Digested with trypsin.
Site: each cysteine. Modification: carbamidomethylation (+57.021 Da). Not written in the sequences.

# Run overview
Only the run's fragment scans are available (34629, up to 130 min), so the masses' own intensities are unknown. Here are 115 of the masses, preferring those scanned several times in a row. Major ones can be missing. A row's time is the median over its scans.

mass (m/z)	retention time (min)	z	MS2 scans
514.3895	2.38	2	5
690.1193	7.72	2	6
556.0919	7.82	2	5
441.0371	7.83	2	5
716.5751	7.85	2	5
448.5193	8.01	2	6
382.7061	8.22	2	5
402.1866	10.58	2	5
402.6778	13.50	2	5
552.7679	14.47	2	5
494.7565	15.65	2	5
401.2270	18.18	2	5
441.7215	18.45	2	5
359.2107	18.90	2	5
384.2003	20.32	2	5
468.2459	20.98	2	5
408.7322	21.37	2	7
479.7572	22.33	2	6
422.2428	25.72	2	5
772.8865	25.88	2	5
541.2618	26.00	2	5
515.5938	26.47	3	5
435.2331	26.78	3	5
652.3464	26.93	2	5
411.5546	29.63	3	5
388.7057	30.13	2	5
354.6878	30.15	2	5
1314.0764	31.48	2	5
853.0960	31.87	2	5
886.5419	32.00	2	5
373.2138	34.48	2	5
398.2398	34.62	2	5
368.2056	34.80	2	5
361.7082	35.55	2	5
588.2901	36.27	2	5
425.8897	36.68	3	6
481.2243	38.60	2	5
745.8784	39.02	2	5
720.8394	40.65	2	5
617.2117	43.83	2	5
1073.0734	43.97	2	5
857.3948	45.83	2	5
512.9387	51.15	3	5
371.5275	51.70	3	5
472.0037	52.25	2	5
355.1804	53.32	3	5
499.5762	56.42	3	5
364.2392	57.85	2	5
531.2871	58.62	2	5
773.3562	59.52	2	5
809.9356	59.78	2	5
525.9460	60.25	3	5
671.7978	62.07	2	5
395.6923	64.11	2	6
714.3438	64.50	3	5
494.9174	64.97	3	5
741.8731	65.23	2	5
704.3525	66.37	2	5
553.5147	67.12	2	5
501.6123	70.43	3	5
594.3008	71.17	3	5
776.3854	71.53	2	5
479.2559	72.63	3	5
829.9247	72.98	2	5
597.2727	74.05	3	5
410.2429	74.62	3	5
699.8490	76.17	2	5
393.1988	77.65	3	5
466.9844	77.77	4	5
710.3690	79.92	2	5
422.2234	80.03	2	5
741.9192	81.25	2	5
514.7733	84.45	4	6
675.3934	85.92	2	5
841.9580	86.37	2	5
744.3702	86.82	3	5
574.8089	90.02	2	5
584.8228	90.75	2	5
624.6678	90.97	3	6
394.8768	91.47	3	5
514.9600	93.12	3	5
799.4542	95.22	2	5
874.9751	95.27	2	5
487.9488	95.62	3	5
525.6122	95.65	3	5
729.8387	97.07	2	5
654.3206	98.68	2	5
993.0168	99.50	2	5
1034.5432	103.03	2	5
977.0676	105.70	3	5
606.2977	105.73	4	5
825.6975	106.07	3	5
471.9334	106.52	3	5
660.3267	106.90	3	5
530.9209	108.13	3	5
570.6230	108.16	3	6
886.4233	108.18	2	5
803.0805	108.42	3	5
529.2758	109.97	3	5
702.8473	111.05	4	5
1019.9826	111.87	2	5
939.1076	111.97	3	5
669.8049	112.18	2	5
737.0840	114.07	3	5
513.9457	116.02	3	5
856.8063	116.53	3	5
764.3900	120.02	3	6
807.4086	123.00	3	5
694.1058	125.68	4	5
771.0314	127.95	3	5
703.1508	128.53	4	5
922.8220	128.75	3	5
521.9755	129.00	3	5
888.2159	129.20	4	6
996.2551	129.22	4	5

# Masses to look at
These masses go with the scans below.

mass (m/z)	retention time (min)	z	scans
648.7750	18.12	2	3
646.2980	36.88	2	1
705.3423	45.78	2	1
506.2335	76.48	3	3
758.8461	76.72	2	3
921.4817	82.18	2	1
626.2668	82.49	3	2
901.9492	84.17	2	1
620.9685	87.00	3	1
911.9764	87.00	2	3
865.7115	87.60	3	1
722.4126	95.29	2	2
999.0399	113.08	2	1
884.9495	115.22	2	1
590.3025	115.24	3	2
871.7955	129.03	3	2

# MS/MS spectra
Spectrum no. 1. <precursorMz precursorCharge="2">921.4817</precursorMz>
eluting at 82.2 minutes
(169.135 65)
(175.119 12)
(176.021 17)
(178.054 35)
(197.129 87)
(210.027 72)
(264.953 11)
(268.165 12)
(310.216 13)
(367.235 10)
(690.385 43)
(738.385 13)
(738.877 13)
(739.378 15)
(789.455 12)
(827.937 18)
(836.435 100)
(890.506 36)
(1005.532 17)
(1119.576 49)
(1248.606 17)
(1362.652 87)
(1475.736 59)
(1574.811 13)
Proposed peptide: AVPVINENDTVATTEIR
Estimated confidence: almost certain, 99%
Alternative assignments: none
Peak annotations: 836.435: y15²⁺, 1362.652: y12, 197.129: int VP, 169.135: int VP-CO, 1475.736: y13, 1119.576: y10, 690.385: y6, 890.506: y8, 827.937: y15-NH3²⁺, 1248.606: y11, 1005.532: y9, 1574.811: y14, 738.385: y13²⁺, 310.216: int PVI, 789.455: y7, 175.119: y1, 268.165: b3, 367.235: b4

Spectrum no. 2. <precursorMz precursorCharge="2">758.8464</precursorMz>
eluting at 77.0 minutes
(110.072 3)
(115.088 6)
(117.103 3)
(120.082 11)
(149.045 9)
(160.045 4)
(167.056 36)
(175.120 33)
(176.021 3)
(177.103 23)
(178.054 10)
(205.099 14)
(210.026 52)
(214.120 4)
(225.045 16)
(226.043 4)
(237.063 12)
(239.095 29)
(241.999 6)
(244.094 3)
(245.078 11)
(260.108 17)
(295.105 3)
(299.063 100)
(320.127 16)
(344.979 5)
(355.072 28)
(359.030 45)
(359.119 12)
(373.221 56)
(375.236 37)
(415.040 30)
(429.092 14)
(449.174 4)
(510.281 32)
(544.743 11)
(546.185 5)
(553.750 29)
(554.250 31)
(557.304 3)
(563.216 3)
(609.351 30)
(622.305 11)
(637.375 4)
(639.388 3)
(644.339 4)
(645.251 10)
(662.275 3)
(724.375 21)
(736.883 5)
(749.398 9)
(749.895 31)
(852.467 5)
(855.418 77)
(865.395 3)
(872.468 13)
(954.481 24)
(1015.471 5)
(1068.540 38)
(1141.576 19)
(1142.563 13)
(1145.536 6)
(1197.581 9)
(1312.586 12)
Proposed peptide: GFDENVMDVHPTR
Estimated confidence: almost certain, 99%
Alternative assignments: none
Peak annotations: 855.418: y7, 373.221: y3, 1068.540: y9, 175.120: y1, 510.281: y4, 609.351: y5, 954.481: y8, 177.103: a2, 724.375: y6, 320.127: b3, 205.099: b2, 1312.586: y11, 359.119: int DEN, 120.082: imm. F, 645.251: b6-NH3, 1197.581: y10, 546.185: b5-NH3, 449.174: b4, 662.275: b6, 563.216: b5, 110.072: imm. H
Probable co-eluting peptide: RTLPEFQPGDTVR/2 at m/z 758.40, with 375.236: y3, 644.339: y6, 872.468: b7, 1141.576: b10

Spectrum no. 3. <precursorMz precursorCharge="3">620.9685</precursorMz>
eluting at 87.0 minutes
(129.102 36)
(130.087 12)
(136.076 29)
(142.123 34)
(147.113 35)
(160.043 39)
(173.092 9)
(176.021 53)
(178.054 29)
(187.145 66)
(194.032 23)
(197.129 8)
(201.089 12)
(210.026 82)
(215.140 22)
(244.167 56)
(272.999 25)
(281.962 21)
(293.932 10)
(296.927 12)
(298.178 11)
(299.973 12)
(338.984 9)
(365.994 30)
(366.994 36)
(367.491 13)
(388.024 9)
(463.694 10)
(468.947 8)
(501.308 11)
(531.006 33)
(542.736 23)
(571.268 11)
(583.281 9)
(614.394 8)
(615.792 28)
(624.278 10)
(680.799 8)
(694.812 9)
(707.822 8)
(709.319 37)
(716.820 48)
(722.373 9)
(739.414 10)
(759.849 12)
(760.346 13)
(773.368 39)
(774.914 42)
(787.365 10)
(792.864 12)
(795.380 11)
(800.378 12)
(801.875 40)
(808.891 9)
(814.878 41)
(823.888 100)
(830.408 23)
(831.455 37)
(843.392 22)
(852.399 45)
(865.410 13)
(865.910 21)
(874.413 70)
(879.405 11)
Proposed peptide: LTTLSDEQASYIGVTPK with a calcium ion in place of two protons (+37.947 Da) (unlocalised)
Estimated confidence: highly likely, 90%
Alternative assignments: none
Peak annotations: 823.888: y15²⁺, 874.413: y16²⁺, 187.145: a2, 244.167: y2, 716.820: y13²⁺, 814.878: y15-H2O²⁺, 773.368: y14²⁺, 129.102: y1-H2O, 147.113: y1, 136.076: imm. Y, 615.792: y11²⁺, 215.140: b2, 865.910: y16-NH3²⁺, 865.410: y16-H2O²⁺, 130.087: y1-NH3, 298.178: b3-H2O, 501.308: y5, 583.281: y16³⁺, 707.822: y13-H2O²⁺, 614.394: y6, 197.129: b2-H2O

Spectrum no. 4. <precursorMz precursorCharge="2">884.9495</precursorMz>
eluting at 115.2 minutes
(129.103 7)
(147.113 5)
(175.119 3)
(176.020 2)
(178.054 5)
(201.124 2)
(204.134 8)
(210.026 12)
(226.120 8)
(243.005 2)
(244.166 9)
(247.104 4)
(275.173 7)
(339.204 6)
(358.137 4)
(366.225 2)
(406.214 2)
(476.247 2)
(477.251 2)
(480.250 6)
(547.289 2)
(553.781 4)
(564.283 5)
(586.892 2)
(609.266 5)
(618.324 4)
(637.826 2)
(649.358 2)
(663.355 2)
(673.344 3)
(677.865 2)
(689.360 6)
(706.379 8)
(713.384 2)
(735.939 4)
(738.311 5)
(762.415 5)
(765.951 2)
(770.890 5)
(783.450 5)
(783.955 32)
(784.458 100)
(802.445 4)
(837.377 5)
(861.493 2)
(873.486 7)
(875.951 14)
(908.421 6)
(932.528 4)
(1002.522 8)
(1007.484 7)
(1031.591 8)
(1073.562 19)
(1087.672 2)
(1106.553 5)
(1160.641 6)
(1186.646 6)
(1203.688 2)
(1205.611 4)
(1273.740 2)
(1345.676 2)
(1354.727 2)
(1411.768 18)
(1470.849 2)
Proposed peptide: EVDAGHEVAVVVSAMAGK
Estimated confidence: almost certain, 99%
Alternative assignments: none
Peak annotations: 875.951: p-H2O²⁺, 204.134: y2, 1031.591: y11, 275.173: y3, 129.103: y1-H2O, 1007.484: b10, 1160.641: y12, 908.421: b9, 762.415: y8, 564.283: y6, 1106.553: b11, 147.113: y1, 837.377: b8, 770.890: y16²⁺, 738.311: b7, 609.266: b6, 932.528: y10, 553.781: b11²⁺, 1205.611: b12, 673.344: b14-H2O²⁺, 1354.727: y14, 663.355: y7, 406.214: y4, 649.358: y13²⁺, 713.384: y15²⁺, 1345.676: b14-H2O, 477.251: y5, 677.865: y14²⁺, 637.826: b13-H2O²⁺, 201.124: a2, 861.493: y9

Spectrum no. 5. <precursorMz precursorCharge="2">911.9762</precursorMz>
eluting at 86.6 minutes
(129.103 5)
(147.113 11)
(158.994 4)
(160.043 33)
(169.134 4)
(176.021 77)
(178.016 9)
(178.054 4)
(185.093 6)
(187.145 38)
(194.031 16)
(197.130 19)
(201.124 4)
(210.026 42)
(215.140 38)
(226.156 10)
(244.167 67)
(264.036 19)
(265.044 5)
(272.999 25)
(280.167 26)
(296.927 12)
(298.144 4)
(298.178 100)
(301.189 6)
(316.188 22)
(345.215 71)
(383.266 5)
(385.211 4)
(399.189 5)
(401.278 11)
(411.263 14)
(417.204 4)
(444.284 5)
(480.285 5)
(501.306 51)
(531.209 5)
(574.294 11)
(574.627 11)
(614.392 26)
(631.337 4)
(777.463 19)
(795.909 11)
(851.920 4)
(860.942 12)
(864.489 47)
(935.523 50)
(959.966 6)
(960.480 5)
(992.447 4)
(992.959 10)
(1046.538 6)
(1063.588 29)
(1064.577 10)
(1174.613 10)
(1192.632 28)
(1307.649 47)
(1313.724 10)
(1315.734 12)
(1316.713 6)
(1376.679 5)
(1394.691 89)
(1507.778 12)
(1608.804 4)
Against scan 3, the neutral mass is about 37.95 Da lighter. Recurring here: scan 3's b2, y1, y2, y5 and y6.
Proposed peptide: LTTLSDEQASYIGVTPK
Estimated confidence: almost certain, 99%
Alternative assignments: none
Peak annotations: 298.178: b3-H2O, 1394.691: y13, 345.215: y3, 244.167: y2, 501.306: y5, 935.523: y9, 864.489: y8, 1307.649: y12, 187.145: a2, 215.140: b2, 1063.588: y10, 1192.632: y11, 614.392: y6, 316.188: b3, 777.463: y7, 197.130: b2-H2O, 411.263: b4-H2O, 1507.778: y14, 795.909: y15-H2O²⁺, 147.113: y1, 1174.613: y11-H2O, 226.156: y2-H2O, 129.103: y1-H2O, 1376.679: y13-H2O, 444.284: y4, 1608.804: y15, 201.124: int LS, 631.337: b6, 417.204: int TLSD

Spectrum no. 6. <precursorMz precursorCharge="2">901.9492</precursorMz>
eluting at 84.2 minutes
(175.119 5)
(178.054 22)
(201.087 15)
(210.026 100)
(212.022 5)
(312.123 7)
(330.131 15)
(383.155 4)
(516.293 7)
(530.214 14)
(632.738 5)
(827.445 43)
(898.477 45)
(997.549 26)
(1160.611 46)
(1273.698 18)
Proposed peptide: EAEAEIYVAPVDNVQR
Estimated confidence: almost certain, 99%
Alternative assignments: none
Peak annotations: 1160.611: y10, 898.477: y8, 827.445: y7, 997.549: y9, 1273.698: y11, 201.087: b2, 330.131: b3, 530.214: b5, 516.293: y4, 312.123: b3-H2O, 175.119: y1, 383.155: b4-H2O

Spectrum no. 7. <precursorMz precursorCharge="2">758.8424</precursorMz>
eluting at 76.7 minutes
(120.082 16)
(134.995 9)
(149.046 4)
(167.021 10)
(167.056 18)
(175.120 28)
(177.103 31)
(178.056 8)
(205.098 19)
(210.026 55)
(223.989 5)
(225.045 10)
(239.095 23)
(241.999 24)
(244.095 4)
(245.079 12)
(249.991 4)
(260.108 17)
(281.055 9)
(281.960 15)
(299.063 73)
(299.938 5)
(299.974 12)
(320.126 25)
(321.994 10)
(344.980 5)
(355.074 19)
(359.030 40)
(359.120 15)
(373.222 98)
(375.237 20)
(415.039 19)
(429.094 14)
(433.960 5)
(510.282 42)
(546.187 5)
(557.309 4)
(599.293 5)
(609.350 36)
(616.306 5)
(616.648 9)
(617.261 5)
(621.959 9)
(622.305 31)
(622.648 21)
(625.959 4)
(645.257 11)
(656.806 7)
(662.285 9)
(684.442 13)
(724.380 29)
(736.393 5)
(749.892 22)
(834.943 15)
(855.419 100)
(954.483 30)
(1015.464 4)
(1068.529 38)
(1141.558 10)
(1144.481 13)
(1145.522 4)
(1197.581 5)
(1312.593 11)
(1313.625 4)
Same precursor as scan 2 and at about the same time. The peaks in common include scan 2's y4, y5, y6, y7, y8, y9, y10 and y11.
Proposed peptide: GFDENVMDVHPTR
Estimated confidence: highly likely, 90%
Alternative assignments: none
Peak annotations: 855.419: y7, 373.222: y3, 510.282: y4, 1068.529: y9, 609.350: y5, 177.103: a2, 954.483: y8, 724.380: y6, 175.120: y1, 320.126: b3, 205.098: b2, 120.082: imm. F, 359.120: int DEN, 1144.481: b10, 245.079: int DE, 1312.593: y11, 645.257: b6-NH3, 662.285: b6, 656.806: y11²⁺, 1197.581: y10, 546.187: b5-NH3, 599.293: y10²⁺, 244.095: int EN

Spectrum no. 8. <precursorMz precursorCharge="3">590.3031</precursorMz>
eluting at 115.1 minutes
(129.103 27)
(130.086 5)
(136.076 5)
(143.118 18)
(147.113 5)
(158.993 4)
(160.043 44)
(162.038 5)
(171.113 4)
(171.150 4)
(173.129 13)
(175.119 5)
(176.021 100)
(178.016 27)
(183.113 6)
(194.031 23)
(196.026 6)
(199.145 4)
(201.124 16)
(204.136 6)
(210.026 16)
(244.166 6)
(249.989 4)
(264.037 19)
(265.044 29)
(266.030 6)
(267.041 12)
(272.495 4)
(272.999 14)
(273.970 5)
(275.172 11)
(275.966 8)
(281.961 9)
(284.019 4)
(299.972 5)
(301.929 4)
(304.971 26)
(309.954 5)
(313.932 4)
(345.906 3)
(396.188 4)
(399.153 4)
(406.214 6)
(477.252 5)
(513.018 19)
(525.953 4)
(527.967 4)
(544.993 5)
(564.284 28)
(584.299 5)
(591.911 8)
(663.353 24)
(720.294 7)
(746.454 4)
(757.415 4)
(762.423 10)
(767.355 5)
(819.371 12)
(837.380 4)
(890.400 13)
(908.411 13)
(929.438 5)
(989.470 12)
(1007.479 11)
The same neutral mass as scan 4, at another charge and at about the same time. The peaks in common include scan 4's y1, y2, y3, y4, y5, y6, y7 and y8.
Proposed peptide: EVDAGHEVAVVVSAMAGK
Estimated confidence: almost certain, 99%
Alternative assignments: none
Peak annotations: 564.284: y6, 129.103: y1-H2O, 663.353: y7, 201.124: a2, 890.400: b9-H2O, 908.411: b9, 989.470: b10-H2O, 819.371: b8-H2O, 1007.479: b10, 275.172: y3, 762.423: y8, 720.294: b7-H2O, 204.136: y2, 406.214: y4, 147.113: y1, 130.086: y1-NH3, 477.252: y5, 584.299: p-H2O³⁺, 837.380: b8

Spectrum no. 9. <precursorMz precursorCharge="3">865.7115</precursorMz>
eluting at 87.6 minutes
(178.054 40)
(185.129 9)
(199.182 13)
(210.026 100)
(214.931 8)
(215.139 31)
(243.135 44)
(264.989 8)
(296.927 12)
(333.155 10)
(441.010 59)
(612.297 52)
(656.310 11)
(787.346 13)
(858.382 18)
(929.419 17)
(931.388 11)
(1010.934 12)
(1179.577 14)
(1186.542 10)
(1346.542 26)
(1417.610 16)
Proposed peptide: IEFGQVGSTQMACEQAAMDQEHK
Estimated confidence: highly likely, 90%
Alternative assignments: none
Peak annotations: 243.135: b2, 215.139: a2, 1346.542: y11, 858.382: y7, 929.419: y8, 787.346: y6, 1010.934: y18²⁺, 656.310: y5, 333.155: int FGQ

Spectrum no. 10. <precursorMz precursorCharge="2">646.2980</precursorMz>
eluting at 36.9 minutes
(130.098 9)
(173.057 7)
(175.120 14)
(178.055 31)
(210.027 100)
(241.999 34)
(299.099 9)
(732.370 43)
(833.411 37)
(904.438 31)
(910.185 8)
Proposed peptide: DGGSAATGSANIDR
Estimated confidence: highly likely, 90%
Alternative assignments: none
Peak annotations: 732.370: y7, 833.411: y8, 904.438: y9, 175.120: y1, 299.099: b4-H2O, 173.057: b2

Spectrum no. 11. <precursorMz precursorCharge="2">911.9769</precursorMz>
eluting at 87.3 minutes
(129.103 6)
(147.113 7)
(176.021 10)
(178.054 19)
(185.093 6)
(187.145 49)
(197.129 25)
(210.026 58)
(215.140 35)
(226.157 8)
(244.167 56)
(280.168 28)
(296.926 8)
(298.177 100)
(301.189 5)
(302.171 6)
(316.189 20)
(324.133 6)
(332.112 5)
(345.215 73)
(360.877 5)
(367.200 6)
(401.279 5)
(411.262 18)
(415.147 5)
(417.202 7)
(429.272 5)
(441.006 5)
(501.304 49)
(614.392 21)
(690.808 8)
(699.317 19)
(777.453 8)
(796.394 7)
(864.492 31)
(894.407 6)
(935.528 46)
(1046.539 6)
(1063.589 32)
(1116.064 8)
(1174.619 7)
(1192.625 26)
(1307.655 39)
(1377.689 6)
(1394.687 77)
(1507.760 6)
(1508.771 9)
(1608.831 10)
The same precursor as scan 5. Shared peaks include scan 5's y8, y9, y10, y11, y12, y13, y14 and y15.
Proposed peptide: LTTLSDEQASYIGVTPK
Estimated confidence: almost certain, 99%
Alternative assignments: none
Peak annotations: 298.177: b3-H2O, 1394.687: y13, 345.215: y3, 244.167: y2, 187.145: a2, 501.304: y5, 935.528: y9, 1307.655: y12, 215.140: b2, 1063.589: y10, 864.492: y8, 1192.625: y11, 197.129: b2-H2O, 614.392: y6, 316.189: b3, 411.262: b4-H2O, 1608.831: y15, 1508.771: y14 13C, 226.157: y2-H2O, 777.453: y7, 147.113: y1, 417.202: int TLSD, 1174.619: y11-H2O, 796.394: y15-NH3²⁺, 129.103: y1-H2O, 302.171: int TLS, 1507.760: y14, 332.112: int SDE, 429.272: b4, 401.279: a4

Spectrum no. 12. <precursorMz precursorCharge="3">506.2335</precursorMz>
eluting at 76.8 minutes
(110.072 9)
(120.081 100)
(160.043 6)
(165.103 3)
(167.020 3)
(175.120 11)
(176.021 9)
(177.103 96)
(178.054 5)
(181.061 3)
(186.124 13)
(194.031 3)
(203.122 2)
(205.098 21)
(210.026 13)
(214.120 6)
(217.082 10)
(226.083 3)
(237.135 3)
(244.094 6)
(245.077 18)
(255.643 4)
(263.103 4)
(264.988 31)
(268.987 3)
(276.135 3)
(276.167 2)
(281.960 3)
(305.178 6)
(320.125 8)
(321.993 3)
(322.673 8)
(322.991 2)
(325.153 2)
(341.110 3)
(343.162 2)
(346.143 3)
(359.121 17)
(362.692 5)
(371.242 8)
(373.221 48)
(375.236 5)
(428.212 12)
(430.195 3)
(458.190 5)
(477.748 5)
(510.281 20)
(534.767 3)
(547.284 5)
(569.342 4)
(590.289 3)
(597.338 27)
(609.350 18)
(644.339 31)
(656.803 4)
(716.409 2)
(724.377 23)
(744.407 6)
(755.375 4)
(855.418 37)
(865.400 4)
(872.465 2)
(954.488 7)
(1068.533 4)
The same neutral mass as scan 2, in a different charge state and at about the same time. Shared peaks include scan 2's y1, y3, y4, y5, y6, y7, y8 and y9.
Proposed peptide: GFDENVMDVHPTR
Estimated confidence: almost certain, 99%
Alternative assignments: none
Peak annotations: 120.081: imm. F, 177.103: a2, 373.221: y3, 855.418: y7, 724.377: y6, 205.098: b2, 510.281: y4, 245.077: int DE, 609.350: y5, 359.121: int DEN, 186.124: int NV-CO, 428.212: y7²⁺, 175.120: y1, 217.082: int DE-CO, 110.072: imm. H, 320.125: b3, 954.488: y8, 244.094: int EN, 305.178: y5²⁺, 214.120: int NV, 362.692: y6²⁺, 458.190: int DENV, 477.748: y8²⁺, 255.643: y4²⁺, 263.103: int FD, 656.803: y11²⁺, 1068.533: y9, 534.767: y9²⁺, 237.135: int VH, 341.110: int DEN-H2O, 346.143: int VMD, 590.289: y10-H2O²⁺, 226.083: int EN-H2O, 276.167: y2, 325.153: int ENV-H2O, 343.162: int ENV
Probable co-eluting peptide: RTLPEFQPGDTVR/3 at m/z 505.94, with 371.242: b3, 375.236: y3, 547.284: y5, 597.338: b5, 644.339: y6, 744.407: b6, 872.465: b7

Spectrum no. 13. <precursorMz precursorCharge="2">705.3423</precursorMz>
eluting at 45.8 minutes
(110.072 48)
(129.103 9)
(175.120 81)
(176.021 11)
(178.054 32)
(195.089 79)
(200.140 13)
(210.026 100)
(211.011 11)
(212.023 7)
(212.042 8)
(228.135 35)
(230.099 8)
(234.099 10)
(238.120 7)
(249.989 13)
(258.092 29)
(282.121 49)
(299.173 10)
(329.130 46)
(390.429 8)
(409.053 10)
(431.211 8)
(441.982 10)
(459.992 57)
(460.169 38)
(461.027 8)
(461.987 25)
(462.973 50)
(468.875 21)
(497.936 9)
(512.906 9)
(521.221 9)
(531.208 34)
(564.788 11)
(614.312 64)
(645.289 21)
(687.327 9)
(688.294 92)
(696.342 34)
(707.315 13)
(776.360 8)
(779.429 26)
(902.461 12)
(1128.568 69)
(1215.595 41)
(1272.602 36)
Proposed peptide: HGIDDGLPGASAGSR
Estimated confidence: about even, 45%
Alternative assignments: none
Peak annotations: 175.120: y1, 195.089: b2, 110.072: imm. H, 1215.595: y13, 1272.602: y14, 696.342: p-H2O²⁺

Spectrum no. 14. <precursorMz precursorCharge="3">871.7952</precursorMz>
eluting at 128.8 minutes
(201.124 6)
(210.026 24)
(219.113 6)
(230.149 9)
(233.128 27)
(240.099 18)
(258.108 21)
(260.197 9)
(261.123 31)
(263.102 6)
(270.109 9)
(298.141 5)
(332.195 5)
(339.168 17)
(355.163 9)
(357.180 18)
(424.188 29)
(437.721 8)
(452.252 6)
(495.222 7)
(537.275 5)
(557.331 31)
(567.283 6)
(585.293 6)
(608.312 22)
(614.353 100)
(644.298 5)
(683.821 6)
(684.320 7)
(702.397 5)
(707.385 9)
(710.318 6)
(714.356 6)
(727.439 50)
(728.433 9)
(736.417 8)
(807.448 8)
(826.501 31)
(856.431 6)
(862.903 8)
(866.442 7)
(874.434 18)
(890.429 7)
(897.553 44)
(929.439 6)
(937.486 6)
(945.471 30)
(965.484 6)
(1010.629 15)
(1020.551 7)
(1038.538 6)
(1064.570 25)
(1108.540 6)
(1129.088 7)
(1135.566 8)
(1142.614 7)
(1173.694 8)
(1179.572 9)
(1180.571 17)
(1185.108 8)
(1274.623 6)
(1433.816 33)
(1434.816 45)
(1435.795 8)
Proposed peptide: EQVIDFAAAYAPYYIAVIGPAELK picked at isotope +1
Estimated confidence: almost certain, 99%
Alternative assignments: none
Peak annotations: 614.353: y6, 727.439: y7, 1434.816: y13 13C, 897.553: y9, 1433.816: y13, 826.501: y8, 557.331: y5, 261.123: int PY, 945.471: b9, 424.188: int PYY, 233.128: int PY-CO, 608.312: int PYYIA, 258.108: b2, 240.099: b2-H2O, 874.434: b8, 357.180: b3, 339.168: b3-H2O, 1180.571: b11 13C, 1010.629: y10, 260.197: y2, 1179.572: b11, 355.163: int GPAE, 1173.694: y11, 495.222: int YAPY, 1108.540: b10, 856.431: b8-H2O, 567.283: b5-H2O, 219.113: int FA, 452.252: b4-H2O, 585.293: b5, 263.102: int DF, 714.356: b6-H2O, 298.141: int PAE, 537.275: int PYYI

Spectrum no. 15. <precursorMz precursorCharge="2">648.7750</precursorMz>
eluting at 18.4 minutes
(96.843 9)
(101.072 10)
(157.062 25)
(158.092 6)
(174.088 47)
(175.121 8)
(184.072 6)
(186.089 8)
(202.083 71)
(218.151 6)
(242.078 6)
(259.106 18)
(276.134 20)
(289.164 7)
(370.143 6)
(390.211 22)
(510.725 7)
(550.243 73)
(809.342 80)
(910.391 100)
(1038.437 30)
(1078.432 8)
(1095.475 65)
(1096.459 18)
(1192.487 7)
Proposed peptide: NSGQTCVCTNR
Estimated confidence: almost certain, 99%
Alternative assignments: none
Peak annotations: 910.391: y7, 809.342: y6, 550.243: y4, 202.083: b2, 1095.475: y9, 174.088: a2, 390.211: y3, 259.106: b3, 101.072: imm. Q, 175.121: y1, 186.089: int GQ, 510.725: y8-H2O²⁺, 289.164: y2, 242.078: b3-NH3, 184.072: b2-H2O, 158.092: y1-NH3

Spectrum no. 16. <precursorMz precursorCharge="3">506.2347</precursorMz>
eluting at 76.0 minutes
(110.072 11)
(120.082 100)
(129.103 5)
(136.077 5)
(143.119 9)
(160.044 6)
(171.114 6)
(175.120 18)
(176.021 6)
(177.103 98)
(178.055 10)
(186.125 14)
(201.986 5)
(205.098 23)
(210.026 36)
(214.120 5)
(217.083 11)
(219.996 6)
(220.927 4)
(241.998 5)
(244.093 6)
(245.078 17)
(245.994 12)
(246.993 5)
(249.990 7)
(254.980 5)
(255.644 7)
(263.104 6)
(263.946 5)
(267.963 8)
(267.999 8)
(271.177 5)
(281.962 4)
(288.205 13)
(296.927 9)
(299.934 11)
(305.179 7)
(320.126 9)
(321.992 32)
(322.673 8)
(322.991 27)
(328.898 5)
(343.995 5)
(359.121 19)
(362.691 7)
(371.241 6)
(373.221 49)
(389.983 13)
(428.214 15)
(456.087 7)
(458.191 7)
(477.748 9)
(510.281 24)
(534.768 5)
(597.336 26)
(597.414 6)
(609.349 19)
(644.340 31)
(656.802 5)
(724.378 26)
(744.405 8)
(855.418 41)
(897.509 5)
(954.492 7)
The same precursor as scan 12. The peaks in common include that scan's y6, y6²⁺, y7, y7²⁺, y8, y8²⁺, y9²⁺ and y11²⁺.
Proposed peptide: GFDENVMDVHPTR
Estimated confidence: almost certain, 99%
Alternative assignments: none
Peak annotations: 120.082: imm. F, 177.103: a2, 373.221: y3, 855.418: y7, 724.378: y6, 510.281: y4, 205.098: b2, 359.121: int DEN, 609.349: y5, 175.120: y1, 245.078: int DE, 428.214: y7²⁺, 186.125: int NV-CO, 217.083: int DE-CO, 110.072: imm. H, 477.748: y8²⁺, 320.126: b3, 305.179: y5²⁺, 458.191: int DENV, 954.492: y8, 362.691: y6²⁺, 255.644: y4²⁺, 263.104: int FD, 244.093: int EN, 534.768: y9²⁺, 656.802: y11²⁺, 214.120: int NV

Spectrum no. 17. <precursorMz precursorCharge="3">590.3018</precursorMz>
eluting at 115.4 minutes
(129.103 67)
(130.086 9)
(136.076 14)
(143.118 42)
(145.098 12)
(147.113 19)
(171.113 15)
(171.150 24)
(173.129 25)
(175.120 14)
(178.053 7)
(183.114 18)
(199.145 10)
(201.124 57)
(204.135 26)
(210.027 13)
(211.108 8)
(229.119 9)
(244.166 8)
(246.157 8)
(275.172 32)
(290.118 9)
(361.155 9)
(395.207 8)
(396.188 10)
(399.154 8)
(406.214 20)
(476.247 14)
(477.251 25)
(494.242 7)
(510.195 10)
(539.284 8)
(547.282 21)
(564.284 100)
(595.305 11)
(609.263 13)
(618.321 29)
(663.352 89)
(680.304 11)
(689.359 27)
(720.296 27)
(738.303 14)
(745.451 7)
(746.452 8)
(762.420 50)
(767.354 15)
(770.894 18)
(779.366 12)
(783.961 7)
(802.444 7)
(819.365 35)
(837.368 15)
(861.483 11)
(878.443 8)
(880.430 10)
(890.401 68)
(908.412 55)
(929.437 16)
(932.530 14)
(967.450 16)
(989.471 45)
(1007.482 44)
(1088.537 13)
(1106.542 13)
Same neutral mass as scan 4, in a different charge state and at about the same time. Recurring here: scan 4's y4, y5, y6, y7, y8, y9, y10 and y16²⁺.
Proposed peptide: EVDAGHEVAVVVSAMAGK
Estimated confidence: almost certain, 99%
Alternative assignments: none
Peak annotations: 564.284: y6, 663.352: y7, 890.401: b9-H2O, 129.103: y1-H2O, 201.124: a2, 908.412: b9, 762.420: y8, 989.471: b10-H2O, 1007.482: b10, 143.118: int VA-CO, 819.365: b8-H2O, 275.172: y3, 720.296: b7-H2O, 204.135: y2, 477.251: y5, 171.150: int VV-CO, 406.214: y4, 147.113: y1, 770.894: y16²⁺, 837.368: b8, 171.113: int VA, 738.303: b7, 932.530: y10, 1088.537: b11-H2O, 609.263: b6, 1106.542: b11, 861.483: y9, 199.145: int VV, 229.119: b2, 130.086: y1-NH3, 361.155: int SAMA, 290.118: int SAM, 211.108: b2-H2O

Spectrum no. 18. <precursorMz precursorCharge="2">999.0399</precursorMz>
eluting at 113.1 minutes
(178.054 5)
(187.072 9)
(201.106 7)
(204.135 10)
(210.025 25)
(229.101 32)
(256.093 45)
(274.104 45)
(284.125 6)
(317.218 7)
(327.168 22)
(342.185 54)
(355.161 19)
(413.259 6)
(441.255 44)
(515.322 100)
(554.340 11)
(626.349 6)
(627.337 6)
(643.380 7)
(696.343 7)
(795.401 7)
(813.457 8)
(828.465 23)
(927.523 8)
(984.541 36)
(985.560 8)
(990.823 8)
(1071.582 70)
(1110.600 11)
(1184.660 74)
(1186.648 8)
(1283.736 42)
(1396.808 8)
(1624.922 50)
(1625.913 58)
Proposed peptide: ADSVPMLVISGVNAQPTLGK
Estimated confidence: almost certain, 99%
Alternative assignments: none
Peak annotations: 515.322: y5, 1184.660: y12, 1071.582: y11, 1625.913: y16 13C, 342.185: int PML, 1624.922: y16, 256.093: b3-H2O, 274.104: b3, 441.255: int VPML, 1283.736: y13, 984.541: y10, 229.101: int PM, 828.465: y8, 327.168: int QPT, 355.161: b4-H2O, 554.340: int PMLVI, 204.135: y2, 187.072: b2, 927.523: y9, 1396.808: y14, 317.218: y3, 696.343: b7-H2O, 643.380: y6, 795.401: b8-H2O, 201.106: int PM-CO, 626.349: y6-NH3

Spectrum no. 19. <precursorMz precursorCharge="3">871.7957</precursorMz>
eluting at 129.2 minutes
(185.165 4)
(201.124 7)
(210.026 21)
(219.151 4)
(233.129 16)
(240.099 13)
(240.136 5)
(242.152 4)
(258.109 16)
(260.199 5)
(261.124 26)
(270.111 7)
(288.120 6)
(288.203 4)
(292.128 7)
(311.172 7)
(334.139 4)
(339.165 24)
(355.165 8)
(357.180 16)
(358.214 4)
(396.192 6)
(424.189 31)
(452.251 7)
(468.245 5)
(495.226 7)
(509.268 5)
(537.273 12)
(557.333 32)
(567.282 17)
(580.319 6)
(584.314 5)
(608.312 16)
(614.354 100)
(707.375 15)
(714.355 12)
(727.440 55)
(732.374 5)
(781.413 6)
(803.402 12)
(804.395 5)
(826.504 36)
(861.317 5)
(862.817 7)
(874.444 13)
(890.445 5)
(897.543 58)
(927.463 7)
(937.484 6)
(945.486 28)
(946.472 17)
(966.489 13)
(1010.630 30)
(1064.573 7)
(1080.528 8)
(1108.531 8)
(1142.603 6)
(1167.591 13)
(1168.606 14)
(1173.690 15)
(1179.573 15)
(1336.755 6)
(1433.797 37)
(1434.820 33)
Proposed peptide: EQVIDFAAAYAPYYIAVIGPAELK picked at isotope +1
Estimated confidence: almost certain, 99%
Alternative assignments: none
Peak annotations: 614.354: y6, 897.543: y9, 727.440: y7, 1433.797: y13, 826.504: y8, 557.333: y5, 424.189: int PYY, 1010.630: y10, 945.486: b9, 261.124: int PY, 339.165: b3-H2O, 567.282: b5-H2O, 233.129: int PY-CO, 258.109: b2, 357.180: b3, 608.312: int PYYIA, 1173.690: y11, 1179.573: b11, 707.375: int PYYIAV, 874.444: b8, 240.099: b2-H2O, 803.402: b7, 537.273: int PYYI, 714.355: b6-H2O, 1108.531: b10, 355.165: int GPAE, 495.226: int YAPY, 452.251: b4-H2O, 927.463: b9-H2O, 1336.755: y12, 260.199: y2, 334.139: int DFA

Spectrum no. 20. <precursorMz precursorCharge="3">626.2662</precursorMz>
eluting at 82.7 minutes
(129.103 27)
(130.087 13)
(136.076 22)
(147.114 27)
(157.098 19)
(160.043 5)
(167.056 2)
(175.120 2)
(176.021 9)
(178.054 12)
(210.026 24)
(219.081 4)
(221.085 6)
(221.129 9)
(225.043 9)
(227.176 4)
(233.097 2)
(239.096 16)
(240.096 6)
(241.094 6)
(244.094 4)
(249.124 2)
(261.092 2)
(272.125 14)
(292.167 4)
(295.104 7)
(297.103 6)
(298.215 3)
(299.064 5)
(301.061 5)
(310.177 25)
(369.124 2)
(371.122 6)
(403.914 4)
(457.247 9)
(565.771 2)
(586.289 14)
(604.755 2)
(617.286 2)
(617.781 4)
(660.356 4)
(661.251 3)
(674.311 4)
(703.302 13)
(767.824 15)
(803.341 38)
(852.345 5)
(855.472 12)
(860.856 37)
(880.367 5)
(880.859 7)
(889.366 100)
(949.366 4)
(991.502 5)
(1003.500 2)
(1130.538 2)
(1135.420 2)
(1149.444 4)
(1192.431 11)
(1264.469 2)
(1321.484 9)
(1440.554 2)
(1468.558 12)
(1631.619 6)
Proposed peptide: VGDAECDRICDEFYK
Estimated confidence: almost certain, 99%
Alternative assignments: none
Peak annotations: 889.366: y14²⁺, 803.341: y12²⁺, 860.856: y13²⁺, 129.103: a2, 147.114: y1, 310.177: y2, 136.076: imm. Y, 157.098: b2, 767.824: y11²⁺, 272.125: b3, 586.289: y4, 130.087: y1-NH3, 703.302: y10²⁺, 457.247: y3, 880.859: y14-NH3²⁺, 880.367: y14-H2O²⁺, 852.345: y13-NH3²⁺, 244.094: int GDA, 292.167: y2-H2O, 565.771: y8²⁺, 1130.538: y8

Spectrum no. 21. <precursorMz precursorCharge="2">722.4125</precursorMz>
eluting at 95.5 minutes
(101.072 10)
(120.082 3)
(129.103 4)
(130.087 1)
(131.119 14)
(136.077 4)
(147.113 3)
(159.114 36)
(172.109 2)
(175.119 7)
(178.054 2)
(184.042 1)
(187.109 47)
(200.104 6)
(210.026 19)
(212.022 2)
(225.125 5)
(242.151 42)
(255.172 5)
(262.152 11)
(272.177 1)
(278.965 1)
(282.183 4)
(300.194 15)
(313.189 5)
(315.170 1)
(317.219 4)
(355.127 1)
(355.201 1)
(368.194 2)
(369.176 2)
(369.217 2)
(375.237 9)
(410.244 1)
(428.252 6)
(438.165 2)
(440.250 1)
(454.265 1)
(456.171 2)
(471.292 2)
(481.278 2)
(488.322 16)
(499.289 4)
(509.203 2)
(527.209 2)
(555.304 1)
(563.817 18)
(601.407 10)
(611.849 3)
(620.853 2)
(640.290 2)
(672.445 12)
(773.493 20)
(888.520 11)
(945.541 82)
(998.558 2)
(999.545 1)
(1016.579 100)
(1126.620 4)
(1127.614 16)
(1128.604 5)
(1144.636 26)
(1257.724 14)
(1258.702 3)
Proposed peptide: SVLQAGDTAILLSR
Estimated confidence: almost certain, 99%
Alternative assignments: none
Peak annotations: 1016.579: y10, 945.541: y9, 187.109: b2, 242.151: int LQ, 159.114: a2, 1144.636: y11, 773.493: y7, 563.817: y11-H2O²⁺, 488.322: y4, 1127.614: y11-NH3, 300.194: b3, 1257.724: y12, 672.445: y6, 262.152: y2, 888.520: y8, 601.407: y5, 101.072: imm. Q, 375.237: y3, 175.119: y1, 428.252: b4, 200.104: int QA, 313.189: int LQA, 499.289: b5, 282.183: b3-H2O, 1126.620: y11-H2O, 471.292: y4-NH3, 172.109: int QA-CO, 620.853: y12-NH3²⁺, 481.278: b5-H2O, 999.545: y10-NH3, 410.244: b4-H2O

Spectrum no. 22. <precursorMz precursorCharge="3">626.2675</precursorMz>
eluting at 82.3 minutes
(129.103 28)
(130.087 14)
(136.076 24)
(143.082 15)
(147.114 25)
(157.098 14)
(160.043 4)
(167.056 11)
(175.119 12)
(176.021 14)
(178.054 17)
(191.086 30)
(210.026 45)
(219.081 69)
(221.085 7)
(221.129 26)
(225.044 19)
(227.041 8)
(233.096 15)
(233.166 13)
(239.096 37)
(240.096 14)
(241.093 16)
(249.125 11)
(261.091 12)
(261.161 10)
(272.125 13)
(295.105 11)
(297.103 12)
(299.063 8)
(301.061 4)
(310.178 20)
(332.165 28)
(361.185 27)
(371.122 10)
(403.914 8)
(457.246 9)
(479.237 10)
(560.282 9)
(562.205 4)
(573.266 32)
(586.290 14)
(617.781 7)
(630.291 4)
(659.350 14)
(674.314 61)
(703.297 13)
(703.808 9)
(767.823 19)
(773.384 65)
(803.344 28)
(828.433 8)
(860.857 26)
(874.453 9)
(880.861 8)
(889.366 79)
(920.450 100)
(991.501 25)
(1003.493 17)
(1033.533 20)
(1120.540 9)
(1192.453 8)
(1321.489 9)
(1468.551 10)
The same precursor as scan 20 and at about the same time. The peaks in common include scan 20's y2, y3, y4, y10²⁺, y11²⁺, y12²⁺, y13²⁺ and y14²⁺.
Proposed peptide: VGDAECDRICDEFYK
Estimated confidence: almost certain, 99%
Alternative assignments: none
Peak annotations: 889.366: y14²⁺, 129.103: a2, 803.344: y12²⁺, 860.857: y13²⁺, 147.114: y1, 136.076: imm. Y, 310.178: y2, 767.823: y11²⁺, 157.098: b2, 586.290: y4, 130.087: y1-NH3, 272.125: b3, 703.297: y10²⁺, 457.246: y3, 880.861: y14-NH3²⁺
Probable co-eluting peptide: SMIFVTPDGER/2 at m/z 626.31, with 175.119: y1, 219.081: b2, 332.165: b3, 361.185: y3, 479.237: b4, 573.266: y5, 674.314: y6, 773.384: y7, 920.450: y8, 1033.533: y9

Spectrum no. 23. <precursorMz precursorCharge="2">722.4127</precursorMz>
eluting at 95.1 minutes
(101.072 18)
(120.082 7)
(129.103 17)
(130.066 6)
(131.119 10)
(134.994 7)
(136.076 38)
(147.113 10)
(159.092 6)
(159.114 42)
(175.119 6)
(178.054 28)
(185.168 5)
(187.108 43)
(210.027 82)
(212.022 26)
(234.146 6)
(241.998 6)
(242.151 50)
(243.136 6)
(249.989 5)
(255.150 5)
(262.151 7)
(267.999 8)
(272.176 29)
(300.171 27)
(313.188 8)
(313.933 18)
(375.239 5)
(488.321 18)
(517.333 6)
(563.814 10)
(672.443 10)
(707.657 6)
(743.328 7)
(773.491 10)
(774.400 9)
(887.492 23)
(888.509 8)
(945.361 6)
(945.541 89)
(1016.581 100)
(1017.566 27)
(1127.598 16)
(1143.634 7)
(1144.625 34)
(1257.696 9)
Same precursor as scan 21 and at about the same time. Recurring here: scan 21's y3, y4, y6, y7, y8, y9, y10 and y11.
Proposed peptide: SVLQAGDTAILLSR
Estimated confidence: almost certain, 99%
Alternative assignments: none
Peak annotations: 1016.581: y10, 945.541: y9, 242.151: int LQ, 187.108: b2, 159.114: a2, 1144.625: y11, 101.072: imm. Q, 488.321: y4, 1127.598: y11-NH3, 773.491: y7, 563.814: y11-H2O²⁺, 672.443: y6, 888.509: y8, 313.188: int LQA, 262.151: y2, 175.119: y1, 375.239: y3

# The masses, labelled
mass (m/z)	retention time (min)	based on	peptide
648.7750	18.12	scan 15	NSGQTCVCTNR
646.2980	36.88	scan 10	DGGSAATGSANIDR
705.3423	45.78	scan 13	HGIDDGLPGASAGSR (only a guess)
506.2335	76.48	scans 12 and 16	GFDENVMDVHPTR
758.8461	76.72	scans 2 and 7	GFDENVMDVHPTR
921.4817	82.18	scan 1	AVPVINENDTVATTEIR
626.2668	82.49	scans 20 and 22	VGDAECDRICDEFYK
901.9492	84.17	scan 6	EAEAEIYVAPVDNVQR
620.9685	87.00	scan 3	LTTLSDEQASYIGVTPK with a calcium ion in place of two protons (+37.947 Da) (unlocalised)
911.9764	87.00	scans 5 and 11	LTTLSDEQASYIGVTPK
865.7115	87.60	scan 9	IEFGQVGSTQMACEQAAMDQEHK
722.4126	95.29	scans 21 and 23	SVLQAGDTAILLSR
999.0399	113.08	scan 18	ADSVPMLVISGVNAQPTLGK
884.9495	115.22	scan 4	EVDAGHEVAVVVSAMAGK
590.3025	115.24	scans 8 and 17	EVDAGHEVAVVVSAMAGK
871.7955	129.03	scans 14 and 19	EQVIDFAAAYAPYYIAVIGPAELK picked at isotope +1